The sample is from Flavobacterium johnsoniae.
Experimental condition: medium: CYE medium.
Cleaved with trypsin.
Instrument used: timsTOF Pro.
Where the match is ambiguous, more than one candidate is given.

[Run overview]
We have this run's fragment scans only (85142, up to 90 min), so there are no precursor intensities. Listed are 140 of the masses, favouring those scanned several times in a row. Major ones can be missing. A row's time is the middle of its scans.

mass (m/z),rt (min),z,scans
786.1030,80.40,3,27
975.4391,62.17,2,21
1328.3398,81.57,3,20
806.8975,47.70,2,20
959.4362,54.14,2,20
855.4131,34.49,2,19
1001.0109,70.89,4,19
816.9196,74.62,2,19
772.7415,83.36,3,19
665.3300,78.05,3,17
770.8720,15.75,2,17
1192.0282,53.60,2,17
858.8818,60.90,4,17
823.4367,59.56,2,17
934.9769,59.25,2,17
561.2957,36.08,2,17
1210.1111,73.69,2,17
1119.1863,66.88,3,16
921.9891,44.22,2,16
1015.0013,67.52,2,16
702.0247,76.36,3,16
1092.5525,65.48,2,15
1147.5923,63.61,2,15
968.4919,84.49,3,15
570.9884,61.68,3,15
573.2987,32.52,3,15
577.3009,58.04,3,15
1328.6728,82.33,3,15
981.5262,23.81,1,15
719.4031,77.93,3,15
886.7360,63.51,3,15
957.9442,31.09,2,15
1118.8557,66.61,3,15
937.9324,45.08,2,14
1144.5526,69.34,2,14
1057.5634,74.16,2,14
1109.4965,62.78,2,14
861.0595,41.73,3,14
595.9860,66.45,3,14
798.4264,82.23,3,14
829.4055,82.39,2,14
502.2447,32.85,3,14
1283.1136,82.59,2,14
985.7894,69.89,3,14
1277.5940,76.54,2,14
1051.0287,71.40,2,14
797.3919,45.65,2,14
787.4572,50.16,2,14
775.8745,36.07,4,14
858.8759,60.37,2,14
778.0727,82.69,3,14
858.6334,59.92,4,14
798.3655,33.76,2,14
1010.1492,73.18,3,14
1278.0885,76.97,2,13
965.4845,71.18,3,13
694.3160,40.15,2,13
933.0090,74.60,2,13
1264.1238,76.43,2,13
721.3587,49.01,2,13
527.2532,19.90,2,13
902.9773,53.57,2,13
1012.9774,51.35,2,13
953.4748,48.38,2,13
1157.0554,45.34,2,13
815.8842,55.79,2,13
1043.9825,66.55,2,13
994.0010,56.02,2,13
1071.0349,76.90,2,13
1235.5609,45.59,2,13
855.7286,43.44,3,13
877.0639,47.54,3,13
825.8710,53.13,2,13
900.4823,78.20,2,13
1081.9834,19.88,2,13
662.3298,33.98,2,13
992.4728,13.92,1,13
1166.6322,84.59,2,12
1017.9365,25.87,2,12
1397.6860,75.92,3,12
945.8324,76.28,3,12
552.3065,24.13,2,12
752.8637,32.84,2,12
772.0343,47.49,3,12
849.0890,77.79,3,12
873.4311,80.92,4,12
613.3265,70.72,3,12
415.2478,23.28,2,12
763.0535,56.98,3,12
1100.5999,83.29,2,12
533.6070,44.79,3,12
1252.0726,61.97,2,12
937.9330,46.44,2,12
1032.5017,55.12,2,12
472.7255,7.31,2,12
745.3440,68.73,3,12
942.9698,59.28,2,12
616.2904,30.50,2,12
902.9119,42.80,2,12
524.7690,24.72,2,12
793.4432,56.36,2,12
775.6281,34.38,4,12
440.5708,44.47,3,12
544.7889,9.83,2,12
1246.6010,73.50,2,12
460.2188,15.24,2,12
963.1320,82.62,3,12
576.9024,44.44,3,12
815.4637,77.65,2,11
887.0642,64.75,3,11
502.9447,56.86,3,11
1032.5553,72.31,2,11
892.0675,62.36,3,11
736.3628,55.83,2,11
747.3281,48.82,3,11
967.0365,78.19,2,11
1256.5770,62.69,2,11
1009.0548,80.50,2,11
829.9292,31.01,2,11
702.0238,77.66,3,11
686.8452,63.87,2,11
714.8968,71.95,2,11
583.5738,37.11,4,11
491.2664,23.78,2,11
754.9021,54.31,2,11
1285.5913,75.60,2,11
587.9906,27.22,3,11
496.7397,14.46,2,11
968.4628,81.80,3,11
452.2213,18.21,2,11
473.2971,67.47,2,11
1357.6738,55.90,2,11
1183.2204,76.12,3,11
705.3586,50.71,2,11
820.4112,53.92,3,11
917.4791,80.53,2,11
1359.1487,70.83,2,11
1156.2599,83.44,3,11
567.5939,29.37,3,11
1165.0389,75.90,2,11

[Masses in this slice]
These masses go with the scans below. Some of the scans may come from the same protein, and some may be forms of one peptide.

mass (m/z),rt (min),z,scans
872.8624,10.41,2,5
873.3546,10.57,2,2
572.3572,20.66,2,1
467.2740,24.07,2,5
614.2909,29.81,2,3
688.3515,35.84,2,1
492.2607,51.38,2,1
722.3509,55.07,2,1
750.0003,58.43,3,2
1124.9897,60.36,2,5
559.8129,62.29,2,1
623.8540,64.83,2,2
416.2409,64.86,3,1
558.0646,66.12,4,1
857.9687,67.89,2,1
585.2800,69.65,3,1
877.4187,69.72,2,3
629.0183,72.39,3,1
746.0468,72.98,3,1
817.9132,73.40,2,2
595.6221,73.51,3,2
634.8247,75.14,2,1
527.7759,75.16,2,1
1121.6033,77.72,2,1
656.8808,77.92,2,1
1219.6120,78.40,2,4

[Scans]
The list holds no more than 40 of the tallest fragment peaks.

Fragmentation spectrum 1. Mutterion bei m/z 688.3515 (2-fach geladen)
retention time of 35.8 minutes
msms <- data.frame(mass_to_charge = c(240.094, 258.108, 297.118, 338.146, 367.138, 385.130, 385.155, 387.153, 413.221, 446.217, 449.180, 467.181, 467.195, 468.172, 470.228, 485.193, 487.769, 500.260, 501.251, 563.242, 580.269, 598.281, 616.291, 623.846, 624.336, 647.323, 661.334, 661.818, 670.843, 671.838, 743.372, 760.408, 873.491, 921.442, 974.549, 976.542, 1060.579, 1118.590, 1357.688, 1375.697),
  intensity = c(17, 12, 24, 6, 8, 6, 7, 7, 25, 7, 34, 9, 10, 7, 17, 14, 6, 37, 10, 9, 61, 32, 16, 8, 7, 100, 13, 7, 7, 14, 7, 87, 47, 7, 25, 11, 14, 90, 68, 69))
Likeliest peptide: EQGSTIIFSTHR (prob. 99%)
Peak annotations: 413.22 -> y3 +THR, 500.26 -> y4 +S, 647.32 -> y5 +F, 760.41 -> y6 +I, 873.49 -> y7 +I, 487.77 -> y8²⁺ +T, 1118.59 -> y10 +GS, 258.11 -> b2 +EQ, 616.29 -> b6, 240.09 -> b2-H2O, 297.12 -> b3-H2O, 385.13 -> b4-NH3, 485.19 -> b5-H2O, 598.28 -> b6-H2O, 1375.70 -> p

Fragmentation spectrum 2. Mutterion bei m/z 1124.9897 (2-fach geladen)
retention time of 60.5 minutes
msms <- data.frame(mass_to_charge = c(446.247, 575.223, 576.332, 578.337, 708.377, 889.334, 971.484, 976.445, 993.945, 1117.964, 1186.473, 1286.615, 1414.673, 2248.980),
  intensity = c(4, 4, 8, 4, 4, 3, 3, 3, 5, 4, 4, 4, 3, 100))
Likeliest peptide: MMC[Carbamidomethyl]LN[Deamidated]GQQGEQTYMSTLQK (prob. 40%); MMC[Carbamidomethyl]LNGQQGEQ[Deamidated]TYMSTLQK (prob. 5%); MMC[Carbamidomethyl]LNGQ[Deamidated]QGEQTYMSTLQK (prob. 5%); MMC[Carbamidomethyl]LNGQQ[Deamidated]GEQTYMSTLQK (prob. 5%)
Peak annotations for the first candidate: 576.33 -> y5, 971.48 -> y8 +TYM, 993.95 -> y17²⁺, 2248.98 -> p

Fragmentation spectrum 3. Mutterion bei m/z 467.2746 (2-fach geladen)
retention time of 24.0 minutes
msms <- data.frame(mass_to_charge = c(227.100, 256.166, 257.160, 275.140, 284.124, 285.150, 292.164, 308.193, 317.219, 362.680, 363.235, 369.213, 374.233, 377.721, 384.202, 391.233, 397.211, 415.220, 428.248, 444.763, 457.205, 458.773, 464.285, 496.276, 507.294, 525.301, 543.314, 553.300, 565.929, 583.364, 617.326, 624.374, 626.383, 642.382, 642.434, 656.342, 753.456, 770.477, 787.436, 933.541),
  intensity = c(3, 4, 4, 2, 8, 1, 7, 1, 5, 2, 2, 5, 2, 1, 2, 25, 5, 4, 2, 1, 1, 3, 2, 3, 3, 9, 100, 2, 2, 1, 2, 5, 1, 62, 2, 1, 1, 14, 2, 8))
Likeliest peptide: YKVPEGLK (prob. 99%)
Peak annotations: 317.22 -> y3 +GLK, 543.31 -> y5 +PE, 642.38 -> y6 +V, 770.48 -> y7 +K, 292.16 -> b2 +YK, 391.23 -> b3 +V, 617.33 -> b5 +PE, 787.44 -> b7 +GL, 428.25 -> y4-H2O, 525.30 -> y5-H2O, 624.37 -> y6-H2O, 753.46 -> y7-NH3, 275.14 -> b2-NH3, 656.34 -> b6-H2O, 363.24 -> a3, 933.54 -> p, 284.12 -> int. PEG, 397.21 -> int. PEGL

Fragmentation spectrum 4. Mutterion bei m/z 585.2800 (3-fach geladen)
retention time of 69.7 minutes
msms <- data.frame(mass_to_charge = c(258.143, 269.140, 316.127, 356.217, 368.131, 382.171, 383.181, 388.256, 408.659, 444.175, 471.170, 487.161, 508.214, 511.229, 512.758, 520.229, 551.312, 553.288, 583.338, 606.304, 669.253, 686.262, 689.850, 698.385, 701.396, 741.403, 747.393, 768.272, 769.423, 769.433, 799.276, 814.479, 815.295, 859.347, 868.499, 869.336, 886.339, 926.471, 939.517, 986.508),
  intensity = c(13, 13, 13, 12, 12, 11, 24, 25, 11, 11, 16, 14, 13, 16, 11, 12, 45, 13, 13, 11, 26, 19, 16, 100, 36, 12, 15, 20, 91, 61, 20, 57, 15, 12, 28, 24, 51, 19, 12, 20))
Likeliest peptide: YFC[Carbamidomethyl]QSEAVAFYLQK (prob. 99%)
Peak annotations: 388.26 -> y3 +LQK, 551.31 -> y4 +Y, 698.39 -> y5 +F, 769.42 -> y6 +A, 868.50 -> y7 +V, 939.52 -> y8 +A, 471.17 -> b3 +YFC[Carbamidomethyl], 686.26 -> b5 +QS, 815.30 -> b6 +E, 886.34 -> b7 +A, 258.14 -> y2-NH3

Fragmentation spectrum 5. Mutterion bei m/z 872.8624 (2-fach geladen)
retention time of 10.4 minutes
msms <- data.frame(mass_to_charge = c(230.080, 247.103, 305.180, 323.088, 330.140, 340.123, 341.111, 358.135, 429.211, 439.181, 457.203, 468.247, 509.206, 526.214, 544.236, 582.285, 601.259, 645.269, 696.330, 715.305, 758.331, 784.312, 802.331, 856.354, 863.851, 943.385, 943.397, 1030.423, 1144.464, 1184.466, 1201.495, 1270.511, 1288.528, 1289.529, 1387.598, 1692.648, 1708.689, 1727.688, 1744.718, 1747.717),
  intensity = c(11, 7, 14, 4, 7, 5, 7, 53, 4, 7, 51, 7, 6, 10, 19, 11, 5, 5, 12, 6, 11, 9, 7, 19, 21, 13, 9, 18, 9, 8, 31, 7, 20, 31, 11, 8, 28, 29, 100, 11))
Likeliest peptide: DNQVSGNSSC[Carbamidomethyl]NNYTGK (prob. 99%)
Peak annotations: 305.18 -> y3 +TGK, 468.25 -> y4 +Y, 582.29 -> y5 +N, 696.33 -> y6 +N, 856.35 -> y7 +C[Carbamidomethyl], 943.40 -> y8 +S, 1030.42 -> y9 +S, 1144.46 -> y10 +N, 1201.50 -> y11 +G, 1288.53 -> y12 +S, 1387.60 -> y13 +V, 758.33 -> y14²⁺ +Q, 230.08 -> b2 +DN, 358.14 -> b3 +Q, 457.20 -> b4 +V, 544.24 -> b5 +S, 601.26 -> b6 +G, 715.31 -> b7 +N, 802.33 -> b8 +S, 1184.47 -> y11-NH3, 1270.51 -> y12-H2O, 340.12 -> b3-H2O, 341.11 -> b3-NH3, 784.31 -> b8-H2O, 330.14 -> a3, 429.21 -> a4, 863.85 -> p-H2O²⁺, 1744.72 -> p, 1289.53 -> y12 isotope

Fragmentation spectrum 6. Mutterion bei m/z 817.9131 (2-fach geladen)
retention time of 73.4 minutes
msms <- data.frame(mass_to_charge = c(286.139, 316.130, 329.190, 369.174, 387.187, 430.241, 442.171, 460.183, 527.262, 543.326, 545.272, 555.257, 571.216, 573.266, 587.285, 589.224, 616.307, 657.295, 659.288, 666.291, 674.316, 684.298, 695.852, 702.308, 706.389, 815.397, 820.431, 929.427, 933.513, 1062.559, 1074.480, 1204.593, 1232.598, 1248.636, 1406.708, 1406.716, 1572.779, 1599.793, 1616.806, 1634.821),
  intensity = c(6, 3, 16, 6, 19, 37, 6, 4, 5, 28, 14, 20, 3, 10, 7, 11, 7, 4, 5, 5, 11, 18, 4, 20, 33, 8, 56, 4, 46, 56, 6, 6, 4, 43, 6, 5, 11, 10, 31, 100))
Likeliest peptide: LDGTWELNYITGPR (prob. 99%)
Peak annotations: 329.19 -> y3 +GPR, 430.24 -> y4 +T, 543.33 -> y5 +I, 706.39 -> y6 +Y, 820.43 -> y7 +N, 933.51 -> y8 +L, 1062.56 -> y9 +E, 1248.64 -> y10 +W, 1406.71 -> y12 +GT, 286.14 -> b3 +LDG, 387.19 -> b4 +T, 573.27 -> b5 +W, 702.31 -> b6 +E, 815.40 -> b7 +L, 929.43 -> b8 +N, 616.31 -> y10-NH3²⁺, 369.17 -> b4-H2O, 555.26 -> b5-H2O, 684.30 -> b6-H2O, 1074.48 -> b9-H2O, 545.27 -> a5, 674.32 -> a6, 1634.82 -> p, 316.13 -> int. WE, 460.18 -> int. DGTW

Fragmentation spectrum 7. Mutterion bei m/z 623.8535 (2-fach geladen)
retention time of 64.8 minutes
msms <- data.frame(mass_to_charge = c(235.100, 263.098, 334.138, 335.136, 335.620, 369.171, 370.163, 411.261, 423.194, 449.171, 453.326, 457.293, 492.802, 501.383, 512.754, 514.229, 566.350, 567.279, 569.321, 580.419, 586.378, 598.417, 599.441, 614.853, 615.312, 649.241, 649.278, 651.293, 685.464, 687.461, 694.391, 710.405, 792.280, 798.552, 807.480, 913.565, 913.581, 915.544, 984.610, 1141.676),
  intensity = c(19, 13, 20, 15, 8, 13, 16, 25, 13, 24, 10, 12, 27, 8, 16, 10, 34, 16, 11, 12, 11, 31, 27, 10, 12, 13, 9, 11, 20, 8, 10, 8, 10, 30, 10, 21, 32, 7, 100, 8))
Likeliest peptide: DFADLSPLIKK (prob. 99%)
Peak annotations: 501.38 -> y4, 598.42 -> y5 +P, 685.46 -> y6 +S, 798.55 -> y7 +L, 913.57 -> y8 +D, 457.29 -> y8²⁺, 984.61 -> y9 +A, 492.80 -> y9²⁺, 566.35 -> y10²⁺ +F, 263.10 -> b2 +DF, 334.14 -> b3 +A, 449.17 -> b4 +D, 649.28 -> b6 +LS, 614.85 -> p-H2O²⁺, 411.26 -> int. LSPL

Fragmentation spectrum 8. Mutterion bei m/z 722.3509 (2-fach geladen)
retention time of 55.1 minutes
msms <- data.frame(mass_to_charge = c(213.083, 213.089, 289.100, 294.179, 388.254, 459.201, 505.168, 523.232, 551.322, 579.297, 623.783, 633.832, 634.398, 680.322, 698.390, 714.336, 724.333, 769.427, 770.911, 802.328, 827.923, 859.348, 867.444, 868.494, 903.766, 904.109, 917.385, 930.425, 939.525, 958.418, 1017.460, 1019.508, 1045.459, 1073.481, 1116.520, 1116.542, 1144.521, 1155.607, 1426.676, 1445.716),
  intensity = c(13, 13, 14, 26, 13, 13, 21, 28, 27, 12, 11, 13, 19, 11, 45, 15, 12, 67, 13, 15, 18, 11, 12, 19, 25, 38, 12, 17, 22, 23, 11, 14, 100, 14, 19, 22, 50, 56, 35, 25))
Compared with scan 4, this peptide measures about 310.13 Da lighter. Shared peaks include scan 4's y3, y4, y5, y6, y7 and y8. Moved by the same mass: that scan's b6 to 505.17 (b4 here).
Likeliest peptide: C[Carbamidomethyl]QSEAVAFYLQK (prob. 99%)
Peak annotations: 388.25 -> y3 +LQK, 551.32 -> y4 +Y, 698.39 -> y5 +F, 769.43 -> y6 +A, 868.49 -> y7 +V, 939.53 -> y8 +A, 1155.61 -> y10 +SE, 289.10 -> b2 +C[Carbamidomethyl]Q, 505.17 -> b4 +SE, 633.83 -> y11-NH3²⁺

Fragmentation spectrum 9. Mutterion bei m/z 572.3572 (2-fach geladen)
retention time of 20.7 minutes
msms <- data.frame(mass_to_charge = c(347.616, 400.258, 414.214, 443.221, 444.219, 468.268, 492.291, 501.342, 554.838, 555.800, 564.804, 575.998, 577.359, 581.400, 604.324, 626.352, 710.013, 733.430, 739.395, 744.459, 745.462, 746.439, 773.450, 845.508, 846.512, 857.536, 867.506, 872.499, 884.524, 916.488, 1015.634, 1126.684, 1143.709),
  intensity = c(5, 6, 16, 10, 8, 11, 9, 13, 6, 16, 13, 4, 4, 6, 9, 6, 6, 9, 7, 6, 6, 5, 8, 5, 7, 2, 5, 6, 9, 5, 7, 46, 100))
Likeliest peptide: KASIKDQLLK (prob. 90%)
Peak annotations: 501.34 -> y4, 744.46 -> y6 +KD, 857.54 -> y7 +I, 1015.63 -> y9 +AS, 400.26 -> b4, 884.52 -> b8, 626.35 -> b6-NH3, 867.51 -> b8-NH3, 1143.71 -> p

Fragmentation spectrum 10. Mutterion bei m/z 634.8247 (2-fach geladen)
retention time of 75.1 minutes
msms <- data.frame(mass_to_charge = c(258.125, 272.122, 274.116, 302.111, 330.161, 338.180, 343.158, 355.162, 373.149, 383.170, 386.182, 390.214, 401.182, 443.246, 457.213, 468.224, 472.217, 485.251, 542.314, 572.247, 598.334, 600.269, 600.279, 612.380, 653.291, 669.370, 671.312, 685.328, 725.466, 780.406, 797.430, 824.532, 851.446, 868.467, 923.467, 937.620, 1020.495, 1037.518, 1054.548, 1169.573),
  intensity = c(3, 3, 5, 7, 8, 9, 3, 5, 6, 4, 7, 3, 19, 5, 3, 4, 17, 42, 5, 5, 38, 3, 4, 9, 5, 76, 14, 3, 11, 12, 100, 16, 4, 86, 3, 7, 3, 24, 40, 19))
Likeliest peptide: VDWAQAIFYR (prob. 99%)
Peak annotations: 338.18 -> y2 +YR, 485.25 -> y3 +F, 598.33 -> y4 +I, 669.37 -> y5 +A, 797.43 -> y6 +Q, 868.47 -> y7 +A, 1054.55 -> y8 +W, 1169.57 -> y9 +D, 401.18 -> b3 +VDW, 472.22 -> b4 +A, 600.28 -> b5 +Q, 671.31 -> b6 +A, 468.22 -> y3-NH3, 780.41 -> y6-NH3, 851.45 -> y7-NH3, 1037.52 -> y8-NH3, 383.17 -> b3-H2O, 258.13 -> int. WA, 302.11 -> int. DW, 373.15 -> int. DWA, 386.18 -> int. WAQ
Probable co-eluting peptide: TDLIVIQPLVR, charge 2, m/z 633.89; its peaks: 542.31 -> b5, 612.38 -> y5, 725.47 -> y6, 824.53 -> y7, 937.62 -> y8

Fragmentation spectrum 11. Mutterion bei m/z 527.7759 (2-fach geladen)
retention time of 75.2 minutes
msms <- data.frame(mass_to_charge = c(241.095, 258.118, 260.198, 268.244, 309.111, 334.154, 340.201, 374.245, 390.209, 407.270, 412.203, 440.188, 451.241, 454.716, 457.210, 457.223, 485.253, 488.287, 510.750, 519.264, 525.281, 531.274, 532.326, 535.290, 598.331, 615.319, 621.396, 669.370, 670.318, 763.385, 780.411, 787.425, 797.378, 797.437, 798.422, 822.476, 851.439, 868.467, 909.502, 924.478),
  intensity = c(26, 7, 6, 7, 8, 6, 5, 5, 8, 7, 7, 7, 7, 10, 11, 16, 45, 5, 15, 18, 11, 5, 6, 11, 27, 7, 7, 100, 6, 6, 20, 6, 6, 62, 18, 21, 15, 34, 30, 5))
Compared with scan 10, the neutral mass is about 214.10 Da lighter. Shared peaks include that scan's y3, y4, y5, y6 and y7. Moved by the same mass: scan 10's b6 to 457.22 (b4 here).
Likeliest peptide: WAQAIFYR (prob. 99%)
Peak annotations: 485.25 -> y3 +FYR, 598.33 -> y4 +I, 669.37 -> y5 +A, 797.44 -> y6 +Q, 868.47 -> y7 +A, 457.22 -> b4, 780.41 -> y6-NH3, 851.44 -> y7-NH3, 440.19 -> b4-NH3, 519.26 -> p-NH3²⁺

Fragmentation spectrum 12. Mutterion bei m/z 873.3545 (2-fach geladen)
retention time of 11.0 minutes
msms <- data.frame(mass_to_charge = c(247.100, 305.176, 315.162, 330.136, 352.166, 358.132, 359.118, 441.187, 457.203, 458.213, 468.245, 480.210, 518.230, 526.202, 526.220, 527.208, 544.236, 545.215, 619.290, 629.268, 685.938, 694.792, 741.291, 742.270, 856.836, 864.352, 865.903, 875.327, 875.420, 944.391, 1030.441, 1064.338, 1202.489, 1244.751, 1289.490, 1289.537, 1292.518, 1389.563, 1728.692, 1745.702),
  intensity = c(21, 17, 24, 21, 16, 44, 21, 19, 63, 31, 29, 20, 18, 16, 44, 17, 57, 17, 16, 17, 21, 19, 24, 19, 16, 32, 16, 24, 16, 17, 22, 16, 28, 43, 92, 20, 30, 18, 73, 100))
Likeliest peptide: DNQVSGNSSC[Carbamidomethyl]NN[Deamidated]YTGK (prob. 30%); DNQVSGN[Deamidated]SSC[Carbamidomethyl]NNYTGK (prob. 25%); DNQVSGNSSC[Carbamidomethyl]N[Deamidated]NYTGK (prob. 20%)
Peak annotations for the first candidate: 468.25 -> y4, 944.39 -> y8, 1202.49 -> y11 +GNS, 1289.49 -> y12 +S, 694.79 -> y13²⁺ +V, 358.13 -> b3 +DNQ, 457.20 -> b4 +V, 544.24 -> b5 +S, 526.22 -> b5-H2O, 527.21 -> b5-NH3, 330.14 -> a3, 864.35 -> p-H2O²⁺, 1745.70 -> p

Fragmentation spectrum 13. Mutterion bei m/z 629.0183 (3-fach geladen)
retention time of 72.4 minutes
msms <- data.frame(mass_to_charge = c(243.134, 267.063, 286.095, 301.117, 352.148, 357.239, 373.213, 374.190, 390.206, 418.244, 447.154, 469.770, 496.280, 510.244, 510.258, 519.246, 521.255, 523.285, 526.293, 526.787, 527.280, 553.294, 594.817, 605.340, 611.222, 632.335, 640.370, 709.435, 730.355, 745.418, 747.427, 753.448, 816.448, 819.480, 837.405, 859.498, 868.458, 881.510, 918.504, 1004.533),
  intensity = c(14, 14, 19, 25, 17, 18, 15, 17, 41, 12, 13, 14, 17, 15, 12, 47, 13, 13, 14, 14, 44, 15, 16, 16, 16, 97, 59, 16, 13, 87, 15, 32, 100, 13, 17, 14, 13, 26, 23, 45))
Likeliest peptide: ILNGEILQSTAIIESQR (prob. 99%)
Peak annotations: 390.21 -> y3 +SQR, 519.25 -> y4 +E, 632.34 -> y5 +I, 745.42 -> y6 +I, 373.21 -> y6²⁺, 816.45 -> y7 +A, 1004.53 -> y9 +ST, 527.28 -> b5, 640.37 -> b6 +I, 753.45 -> b7 +L, 881.51 -> b8 +Q, 510.26 -> b5-NH3, 243.13 -> int. EI

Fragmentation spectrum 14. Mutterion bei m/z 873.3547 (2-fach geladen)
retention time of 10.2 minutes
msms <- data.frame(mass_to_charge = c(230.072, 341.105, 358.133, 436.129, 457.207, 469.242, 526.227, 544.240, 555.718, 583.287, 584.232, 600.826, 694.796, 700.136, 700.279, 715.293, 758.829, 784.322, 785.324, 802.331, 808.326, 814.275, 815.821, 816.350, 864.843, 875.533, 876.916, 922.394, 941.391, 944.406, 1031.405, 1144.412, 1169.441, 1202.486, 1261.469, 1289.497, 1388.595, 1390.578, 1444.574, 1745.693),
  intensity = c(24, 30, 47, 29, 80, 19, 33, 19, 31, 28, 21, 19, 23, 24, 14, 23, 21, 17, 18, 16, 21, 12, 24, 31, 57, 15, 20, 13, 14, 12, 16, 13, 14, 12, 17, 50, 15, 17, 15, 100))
Likeliest peptide: DNQVSGNSSC[Carbamidomethyl]NN[Deamidated]YTGK (prob. 50%); DNQVSGNSSC[Carbamidomethyl]N[Deamidated]NYTGK (prob. 25%)
Peak annotations for the first candidate: 583.29 -> y5, 1031.41 -> y9, 1202.49 -> y11 +GN, 1289.50 -> y12 +S, 1388.60 -> y13 +V, 694.80 -> y13²⁺, 758.83 -> y14²⁺ +Q, 358.13 -> b3 +DNQ, 457.21 -> b4 +V, 544.24 -> b5 +S, 715.29 -> b7 +GN, 802.33 -> b8 +S, 341.11 -> b3-NH3, 526.23 -> b5-H2O, 584.23 -> b6-NH3, 784.32 -> b8-H2O, 785.32 -> b8-NH3, 1261.47 -> b12-NH3, 864.84 -> p-NH3²⁺

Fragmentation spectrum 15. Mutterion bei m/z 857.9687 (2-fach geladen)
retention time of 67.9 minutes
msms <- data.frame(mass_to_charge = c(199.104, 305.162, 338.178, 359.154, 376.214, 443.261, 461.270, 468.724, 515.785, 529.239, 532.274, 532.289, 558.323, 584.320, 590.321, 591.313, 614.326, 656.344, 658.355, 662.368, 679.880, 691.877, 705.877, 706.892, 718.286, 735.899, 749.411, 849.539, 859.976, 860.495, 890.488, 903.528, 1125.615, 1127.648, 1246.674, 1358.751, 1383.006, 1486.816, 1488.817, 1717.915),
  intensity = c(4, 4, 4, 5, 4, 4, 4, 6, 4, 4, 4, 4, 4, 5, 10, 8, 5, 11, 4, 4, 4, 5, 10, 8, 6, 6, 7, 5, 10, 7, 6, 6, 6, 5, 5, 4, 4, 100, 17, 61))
Likeliest peptide: IDFRPFIHVEGVSAK (prob. 90%)
Peak annotations: 461.27 -> y5, 590.32 -> y6 +E, 1486.82 -> y13, 532.29 -> b4, 1125.62 -> b9, 656.34 -> b11²⁺ +EG, 705.88 -> b12²⁺ +V, 443.26 -> y5-H2O

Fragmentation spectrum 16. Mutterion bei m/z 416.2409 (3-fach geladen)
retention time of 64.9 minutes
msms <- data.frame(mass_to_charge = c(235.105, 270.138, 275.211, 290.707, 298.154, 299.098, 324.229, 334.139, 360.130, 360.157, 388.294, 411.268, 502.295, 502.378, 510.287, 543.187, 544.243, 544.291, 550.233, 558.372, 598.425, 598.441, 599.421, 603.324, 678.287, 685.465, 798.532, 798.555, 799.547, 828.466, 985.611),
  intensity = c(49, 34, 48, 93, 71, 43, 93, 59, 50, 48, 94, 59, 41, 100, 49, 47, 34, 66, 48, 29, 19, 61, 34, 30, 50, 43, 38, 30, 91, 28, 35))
The same neutral mass as scan 7, at another charge and at about the same time. Shared peaks include scan 7's b3, y5, y6 and y7.
Likeliest peptide: DFADLSPLIKK (prob. 99%)
Peak annotations: 275.21 -> y2 +KK, 388.29 -> y3 +I, 598.43 -> y5 +PL, 685.47 -> y6 +S, 798.56 -> y7 +L, 334.14 -> b3 +DFA, 544.24 -> b5-H2O, 235.11 -> a2, 324.23 -> int. PLI

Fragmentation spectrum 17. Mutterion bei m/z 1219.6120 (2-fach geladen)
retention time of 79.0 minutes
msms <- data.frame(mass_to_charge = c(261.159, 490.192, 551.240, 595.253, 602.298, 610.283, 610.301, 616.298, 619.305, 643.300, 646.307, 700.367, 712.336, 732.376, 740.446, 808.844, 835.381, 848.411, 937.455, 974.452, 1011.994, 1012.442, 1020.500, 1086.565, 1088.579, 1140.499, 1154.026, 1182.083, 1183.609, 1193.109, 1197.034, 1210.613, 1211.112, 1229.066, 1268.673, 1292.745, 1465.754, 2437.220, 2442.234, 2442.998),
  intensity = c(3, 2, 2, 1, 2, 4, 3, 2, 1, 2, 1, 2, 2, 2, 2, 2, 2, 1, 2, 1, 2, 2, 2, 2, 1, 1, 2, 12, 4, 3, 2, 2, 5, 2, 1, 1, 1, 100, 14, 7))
Likeliest peptide: not identified

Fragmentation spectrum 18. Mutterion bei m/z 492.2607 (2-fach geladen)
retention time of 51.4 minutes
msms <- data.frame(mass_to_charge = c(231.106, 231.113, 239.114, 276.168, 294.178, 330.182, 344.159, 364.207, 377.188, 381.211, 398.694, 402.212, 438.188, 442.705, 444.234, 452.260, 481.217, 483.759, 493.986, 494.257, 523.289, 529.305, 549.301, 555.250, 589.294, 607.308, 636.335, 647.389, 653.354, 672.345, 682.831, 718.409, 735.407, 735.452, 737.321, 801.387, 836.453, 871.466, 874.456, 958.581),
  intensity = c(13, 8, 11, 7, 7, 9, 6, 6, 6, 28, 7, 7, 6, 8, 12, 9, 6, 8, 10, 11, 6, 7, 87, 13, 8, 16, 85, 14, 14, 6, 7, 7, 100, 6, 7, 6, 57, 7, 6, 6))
Likeliest peptide: FTVSPASFK (prob. 99%)
Peak annotations: 294.18 -> y2 +FK, 381.21 -> y3 +S, 549.30 -> y5 +PA, 636.34 -> y6 +S, 735.41 -> y7 +V, 836.45 -> y8 +T, 276.17 -> y2-H2O, 231.11 -> b2-H2O, 330.18 -> b3-H2O, 672.35 -> b7-H2O, 483.76 -> p-NH3²⁺

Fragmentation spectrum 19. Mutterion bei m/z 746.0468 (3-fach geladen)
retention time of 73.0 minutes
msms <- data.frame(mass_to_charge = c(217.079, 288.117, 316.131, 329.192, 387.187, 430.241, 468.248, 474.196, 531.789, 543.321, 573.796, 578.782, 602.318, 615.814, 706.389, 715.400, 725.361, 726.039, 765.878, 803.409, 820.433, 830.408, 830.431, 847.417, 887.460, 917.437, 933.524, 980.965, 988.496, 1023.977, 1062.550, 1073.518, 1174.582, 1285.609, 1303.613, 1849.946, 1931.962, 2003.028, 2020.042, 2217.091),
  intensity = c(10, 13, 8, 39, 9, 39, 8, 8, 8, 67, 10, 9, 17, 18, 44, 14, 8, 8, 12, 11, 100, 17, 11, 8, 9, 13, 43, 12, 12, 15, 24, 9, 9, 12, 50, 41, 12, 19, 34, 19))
Relative to scan 6, this peptide measures about 601.31 Da heavier. Shared peaks include scan 6's y3, y4, y5, y6, y7, y8 and y9. Shifted by that mass: scan 6's b3 to 887.46 (b9 here), b4 to 988.50 (b10 here), b5 to 1174.58 (b11 here), b6 to 1303.61 (b12 here), y10 to 1849.95 (y16 here).
Likeliest peptide: TDAVSKLDGTWELNYITGPR (prob. 99%)
Peak annotations: 329.19 -> y3 +GPR, 430.24 -> y4 +T, 543.32 -> y5 +I, 706.39 -> y6 +Y, 820.43 -> y7 +N, 933.52 -> y8 +L, 1062.55 -> y9 +E, 531.79 -> y9²⁺, 1849.95 -> y16, 2020.04 -> y18 +AV, 217.08 -> b2 +TD, 288.12 -> b3 +A, 387.19 -> b4 +V, 602.32 -> b6 +SK, 715.40 -> b7 +L, 830.43 -> b8 +D, 887.46 -> b9 +G, 988.50 -> b10 +T, 1174.58 -> b11 +W, 1303.61 -> b12 +E, 765.88 -> b14²⁺ +LN, 847.42 -> b15²⁺ +Y, 803.41 -> y7-NH3, 615.81 -> y10-H2O²⁺, 1931.96 -> y17-NH3, 2003.03 -> y18-NH3, 578.78 -> b11-H2O²⁺, 1285.61 -> b12-H2O, 316.13 -> int. WE, 474.20 -> int. GTWE

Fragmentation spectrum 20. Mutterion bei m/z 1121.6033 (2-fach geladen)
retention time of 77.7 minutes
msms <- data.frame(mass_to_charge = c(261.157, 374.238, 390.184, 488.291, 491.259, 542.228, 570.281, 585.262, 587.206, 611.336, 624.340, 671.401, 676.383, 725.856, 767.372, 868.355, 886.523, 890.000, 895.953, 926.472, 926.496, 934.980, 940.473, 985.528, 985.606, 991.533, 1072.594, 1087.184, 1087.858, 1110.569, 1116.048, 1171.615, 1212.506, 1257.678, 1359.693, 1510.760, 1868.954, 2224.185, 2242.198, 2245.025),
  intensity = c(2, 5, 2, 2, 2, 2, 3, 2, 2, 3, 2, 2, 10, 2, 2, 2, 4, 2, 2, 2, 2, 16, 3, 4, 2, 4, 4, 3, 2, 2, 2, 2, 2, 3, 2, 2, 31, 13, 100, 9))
Likeliest peptide: FLLPASDQLNADAPITLN[Deamidated]SLK (prob. 80%)
Peak annotations: 676.38 -> y6, 886.52 -> y8 +PI, 1072.59 -> y10 +DA, 1257.68 -> y12 +NA, 1868.95 -> y18, 934.98 -> y18²⁺, 991.53 -> y19²⁺ +L, 261.16 -> b2 +FL, 374.24 -> b3 +L, 985.53 -> b9, 926.47 -> y18-NH3²⁺, 2242.20 -> p

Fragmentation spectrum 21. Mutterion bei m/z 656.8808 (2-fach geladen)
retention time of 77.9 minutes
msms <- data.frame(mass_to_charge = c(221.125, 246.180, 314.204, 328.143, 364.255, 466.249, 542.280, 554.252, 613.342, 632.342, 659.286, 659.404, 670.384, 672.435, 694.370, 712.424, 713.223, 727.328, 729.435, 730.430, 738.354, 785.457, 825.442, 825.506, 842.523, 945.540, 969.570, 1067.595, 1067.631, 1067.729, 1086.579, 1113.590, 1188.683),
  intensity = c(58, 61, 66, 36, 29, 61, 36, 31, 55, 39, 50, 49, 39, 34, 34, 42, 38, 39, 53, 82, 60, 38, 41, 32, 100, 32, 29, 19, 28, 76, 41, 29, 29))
Likeliest peptide: unknown

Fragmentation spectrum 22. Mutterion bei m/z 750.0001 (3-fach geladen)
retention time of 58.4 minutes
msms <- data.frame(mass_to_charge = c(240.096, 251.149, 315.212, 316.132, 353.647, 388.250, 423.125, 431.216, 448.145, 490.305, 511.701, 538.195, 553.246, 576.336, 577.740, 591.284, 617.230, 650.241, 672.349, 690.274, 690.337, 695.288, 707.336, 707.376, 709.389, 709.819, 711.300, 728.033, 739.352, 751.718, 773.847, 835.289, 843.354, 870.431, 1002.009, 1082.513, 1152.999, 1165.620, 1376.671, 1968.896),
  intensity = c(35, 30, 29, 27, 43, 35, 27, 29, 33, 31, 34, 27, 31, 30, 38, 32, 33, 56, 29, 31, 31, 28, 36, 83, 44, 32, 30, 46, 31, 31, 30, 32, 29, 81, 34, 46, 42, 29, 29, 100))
Likeliest peptide: MMC[Carbamidomethyl]LNGQQGEQTYMSTLQK (prob. 90%)
Peak annotations: 388.25 -> y3 +LQK, 576.34 -> y5 +ST, 707.38 -> y6 +M, 870.43 -> y7 +Y, 707.34 -> y12²⁺, 423.13 -> b3 +MMC[Carbamidomethyl], 650.24 -> b5 +LN, 690.34 -> y6-NH3, 1082.51 -> y9-NH3, 1968.90 -> y17-NH3

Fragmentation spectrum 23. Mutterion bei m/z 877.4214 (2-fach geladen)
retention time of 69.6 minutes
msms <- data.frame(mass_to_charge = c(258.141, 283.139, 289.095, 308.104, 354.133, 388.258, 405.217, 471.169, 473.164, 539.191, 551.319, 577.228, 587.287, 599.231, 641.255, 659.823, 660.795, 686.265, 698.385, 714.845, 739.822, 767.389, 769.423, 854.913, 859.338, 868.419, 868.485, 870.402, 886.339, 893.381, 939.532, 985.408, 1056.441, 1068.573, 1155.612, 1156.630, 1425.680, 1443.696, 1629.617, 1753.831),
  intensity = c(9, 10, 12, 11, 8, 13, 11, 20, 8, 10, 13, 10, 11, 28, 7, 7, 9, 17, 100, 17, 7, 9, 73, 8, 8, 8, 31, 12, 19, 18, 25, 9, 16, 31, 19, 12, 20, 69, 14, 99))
The same neutral mass as scan 4, at another charge and at about the same time. Shared peaks include scan 4's b5, b7, y3, y4, y5, y6, y7 and y8.
Likeliest peptide: YFC[Carbamidomethyl]QSEAVAFYLQK (prob. 99%)
Peak annotations: 388.26 -> y3 +LQK, 551.32 -> y4 +Y, 698.39 -> y5 +F, 769.42 -> y6 +A, 868.49 -> y7 +V, 939.53 -> y8 +A, 1068.57 -> y9 +E, 1155.61 -> y10 +S, 1443.70 -> y12 +C[Carbamidomethyl]Q, 471.17 -> b3 +YFC[Carbamidomethyl], 599.23 -> b4 +Q, 686.27 -> b5 +S, 886.34 -> b7 +EA, 985.41 -> b8 +V, 1056.44 -> b9 +A, 258.14 -> y2-NH3, 1425.68 -> y12-H2O, 283.14 -> a2, 868.42 -> p-H2O²⁺, 1753.83 -> p, 289.10 -> int. C[Carbamidomethyl]Q, 308.10 -> int. FC[Carbamidomethyl]

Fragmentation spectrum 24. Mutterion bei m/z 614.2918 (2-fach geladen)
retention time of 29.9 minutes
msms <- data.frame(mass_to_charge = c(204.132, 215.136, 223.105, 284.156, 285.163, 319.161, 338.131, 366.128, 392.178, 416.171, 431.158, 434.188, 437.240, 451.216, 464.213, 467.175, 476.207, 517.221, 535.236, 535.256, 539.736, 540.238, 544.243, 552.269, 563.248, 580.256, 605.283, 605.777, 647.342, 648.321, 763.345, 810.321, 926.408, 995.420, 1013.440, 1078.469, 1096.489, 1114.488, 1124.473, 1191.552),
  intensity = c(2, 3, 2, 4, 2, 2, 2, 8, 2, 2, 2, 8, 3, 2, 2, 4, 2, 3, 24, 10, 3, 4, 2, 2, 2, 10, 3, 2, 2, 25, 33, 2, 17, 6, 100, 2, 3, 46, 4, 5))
Likeliest peptide: ITSYDITDDGK (prob. 99%)
Peak annotations: 204.13 -> y2 +GK, 319.16 -> y3 +D, 434.19 -> y4 +D, 535.24 -> y5 +T, 648.32 -> y6 +I, 763.35 -> y7 +D, 926.41 -> y8 +Y, 1013.44 -> y9 +S, 1114.49 -> y10 +T, 215.14 -> b2 +IT, 580.26 -> b5 +SYD, 416.17 -> y4-H2O, 517.22 -> y5-H2O, 995.42 -> y9-H2O, 1096.49 -> y10-H2O, 284.16 -> b3-H2O, 552.27 -> a5, 605.28 -> p-H2O²⁺, 605.78 -> p-NH3²⁺, 366.13 -> int. SYD, 392.18 -> int. YDI, 467.18 -> int. TSYD

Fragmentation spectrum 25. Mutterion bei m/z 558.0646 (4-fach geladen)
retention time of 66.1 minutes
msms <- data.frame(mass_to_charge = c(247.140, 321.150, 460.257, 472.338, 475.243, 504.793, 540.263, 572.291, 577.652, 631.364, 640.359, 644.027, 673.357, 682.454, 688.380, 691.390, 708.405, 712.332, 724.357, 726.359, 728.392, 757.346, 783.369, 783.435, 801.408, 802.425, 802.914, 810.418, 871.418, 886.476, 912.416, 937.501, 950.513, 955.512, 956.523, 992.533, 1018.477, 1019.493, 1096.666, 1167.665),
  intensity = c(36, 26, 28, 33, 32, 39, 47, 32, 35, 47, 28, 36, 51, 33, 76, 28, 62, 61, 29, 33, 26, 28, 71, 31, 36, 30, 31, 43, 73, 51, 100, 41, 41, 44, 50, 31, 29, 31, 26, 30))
Likeliest peptide: IVSTVKPDLVDINFGC[Carbamidomethyl]PVKK (prob. 90%)
Peak annotations: 631.36 -> y5, 688.38 -> y6 +G, 475.24 -> y8²⁺ +NF, 801.41 -> y14²⁺, 644.03 -> y17³⁺ +TVK, 1167.67 -> b11, 956.52 -> y17-H2O²⁺

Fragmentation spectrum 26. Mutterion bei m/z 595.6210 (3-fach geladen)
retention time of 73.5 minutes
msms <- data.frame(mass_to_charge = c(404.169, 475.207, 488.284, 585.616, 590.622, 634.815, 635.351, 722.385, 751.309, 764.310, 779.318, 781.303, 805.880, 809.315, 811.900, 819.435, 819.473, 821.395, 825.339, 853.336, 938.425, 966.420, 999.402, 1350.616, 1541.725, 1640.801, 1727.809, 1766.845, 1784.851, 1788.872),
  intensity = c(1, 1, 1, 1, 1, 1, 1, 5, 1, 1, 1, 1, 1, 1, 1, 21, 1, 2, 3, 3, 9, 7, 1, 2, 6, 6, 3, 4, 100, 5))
Likeliest peptide: no peptide assigned

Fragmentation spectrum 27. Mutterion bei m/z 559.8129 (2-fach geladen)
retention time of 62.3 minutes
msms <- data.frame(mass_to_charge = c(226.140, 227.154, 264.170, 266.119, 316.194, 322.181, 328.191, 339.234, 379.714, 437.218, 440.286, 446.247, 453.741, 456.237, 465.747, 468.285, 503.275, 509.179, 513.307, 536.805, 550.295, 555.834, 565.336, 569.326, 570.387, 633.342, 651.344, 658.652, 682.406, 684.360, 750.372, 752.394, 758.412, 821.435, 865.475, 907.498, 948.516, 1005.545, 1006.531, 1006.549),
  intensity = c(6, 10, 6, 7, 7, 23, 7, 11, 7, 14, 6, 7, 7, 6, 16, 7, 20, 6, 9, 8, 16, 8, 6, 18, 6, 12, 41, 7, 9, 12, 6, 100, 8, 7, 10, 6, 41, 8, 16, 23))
Likeliest peptide: LVNELLDFR (prob. 95%)
Peak annotations: 437.22 -> y3 +DFR, 550.30 -> y4 +L, 453.74 -> y7²⁺ +NEL, 1005.55 -> y8 +V, 503.28 -> y8²⁺, 456.24 -> b4, 569.33 -> b5 +L, 682.41 -> b6 +L

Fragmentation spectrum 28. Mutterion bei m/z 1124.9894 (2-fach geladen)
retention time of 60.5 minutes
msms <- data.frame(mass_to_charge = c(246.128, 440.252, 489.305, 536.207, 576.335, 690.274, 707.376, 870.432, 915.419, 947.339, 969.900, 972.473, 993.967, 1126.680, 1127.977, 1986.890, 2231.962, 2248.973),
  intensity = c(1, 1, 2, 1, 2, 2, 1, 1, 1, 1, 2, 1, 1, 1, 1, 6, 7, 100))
Against scan 22, the neutral mass is about 0.99 Da heavier. Shared peaks include scan 22's y5, y6 and y7.
Likeliest peptide: MMC[Carbamidomethyl]LN[Deamidated]GQQGEQTYMSTLQK (prob. 75%); MMC[Carbamidomethyl]LNGQQ[Deamidated]GEQTYMSTLQK (prob. 5%); MMC[Carbamidomethyl]LNGQ[Deamidated]QGEQTYMSTLQK (prob. 5%)
Peak annotations for the first candidate: 489.31 -> y4, 576.34 -> y5 +S, 707.38 -> y6 +M, 870.43 -> y7 +Y, 1986.89 -> y17, 993.97 -> y17²⁺, 536.21 -> b4, 947.34 -> b8-NH3, 2248.97 -> p

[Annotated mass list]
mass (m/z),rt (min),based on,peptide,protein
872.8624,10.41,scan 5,DNQVSGNSSC[Carbamidomethyl]NNYTGK,DUF306 domain-containing protein (A5FAL0)
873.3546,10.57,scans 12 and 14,DNQVSGNSSC[Carbamidomethyl]NN[Deamidated]YTGK (only a guess),"DUF306 domain-containing protein (A5FAL0), if the peptide is right"
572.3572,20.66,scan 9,KASIKDQLLK,Response regulator receiver protein (A5FI58)
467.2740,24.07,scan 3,YKVPEGLK,Uroporphyrinogen-III synthase (A0A1M7EYF5)
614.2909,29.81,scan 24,ITSYDITDDGK,DUF306 domain-containing protein (A5FAL0)
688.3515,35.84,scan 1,EQGSTIIFSTHR,ABC-2 type transport system ATP-binding protein (A0A1M5JP56)
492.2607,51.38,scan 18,FTVSPASFK,ABC-2 type transport system ATP-binding protein (A0A1M5JP56)
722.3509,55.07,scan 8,C[Carbamidomethyl]QSEAVAFYLQK,Uroporphyrinogen-III synthase (A0A1M7EYF5)
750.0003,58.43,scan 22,MMC[Carbamidomethyl]LNGQQGEQTYMSTLQK,DUF306 domain-containing protein (A5FAL0)
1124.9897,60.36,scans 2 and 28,MMC[Carbamidomethyl]LN[Deamidated]GQQGEQTYMSTLQK (site uncertain),DUF306 domain-containing protein (A5FAL0)
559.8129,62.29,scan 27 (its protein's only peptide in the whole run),LVNELLDFR,histidine kinase (A5FIC2) (rests on one peptide)
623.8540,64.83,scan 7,DFADLSPLIKK,Uroporphyrinogen-III synthase (A0A1M7EYF5)
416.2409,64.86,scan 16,DFADLSPLIKK,Uroporphyrinogen-III synthase (A0A1M7EYF5)
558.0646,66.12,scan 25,IVSTVKPDLVDINFGC[Carbamidomethyl]PVKK,tRNA-dihydrouridine synthase (A0A1M6PXD2)
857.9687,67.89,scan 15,IDFRPFIHVEGVSAK,Uroporphyrinogen-III synthase (A0A1M7EYF5)
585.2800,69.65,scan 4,YFC[Carbamidomethyl]QSEAVAFYLQK,Uroporphyrinogen-III synthase (A0A1M7EYF5)
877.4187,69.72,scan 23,YFC[Carbamidomethyl]QSEAVAFYLQK,Uroporphyrinogen-III synthase (A0A1M7EYF5)
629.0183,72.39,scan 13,ILNGEILQSTAIIESQR,Response regulator receiver protein (A5FI58)
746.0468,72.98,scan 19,TDAVSKLDGTWELNYITGPR,DUF306 domain-containing protein (A5FAL0)
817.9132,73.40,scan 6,LDGTWELNYITGPR,DUF306 domain-containing protein (A5FAL0)
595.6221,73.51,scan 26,unknown,-
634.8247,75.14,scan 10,VDWAQAIFYR,Uroporphyrinogen-III synthase (A0A1M7EYF5)
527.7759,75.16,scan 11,WAQAIFYR,Uroporphyrinogen-III synthase (A0A1M7EYF5)
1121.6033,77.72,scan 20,FLLPASDQLNADAPITLN[Deamidated]SLK (uncertain),"Uroporphyrinogen-III synthase (A0A1M7EYF5), if the peptide is right"
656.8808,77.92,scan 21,unknown,-
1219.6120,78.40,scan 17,unknown,-

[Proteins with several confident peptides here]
- Scans 1 and 18: 2 peptides of ABC-2 type transport system ATP-binding protein (SAMN05444388_102630, A0A1M5JP56). These scans cover residues 180-191 and 248-256 of its 309 residues.
- Scans 3, 4, 7, 8, 10, 11, 15, 16 and 23: 7 peptides of Uroporphyrinogen-III synthase (SAMN05444388_11178, A0A1M7EYF5). These scans cover residues 31-45, 80-101, 116-126 and 153-162 of its 249 residues. Scan 20 may belong here too.
- Scans 5, 6, 19, 22, 24 and 28: 5 peptides of DUF306 domain-containing protein (Fjoh_4760, A5FAL0). These scans cover residues 26-45, 65-80 and 99-128 of its 145 residues. Scans 2, 12 and 14 may belong here too.
- Scans 9 and 13: 2 peptides of Response regulator receiver protein (Fjoh_2083, A5FI58). These scans cover residues 135-151 and 195-204 of its 222 residues.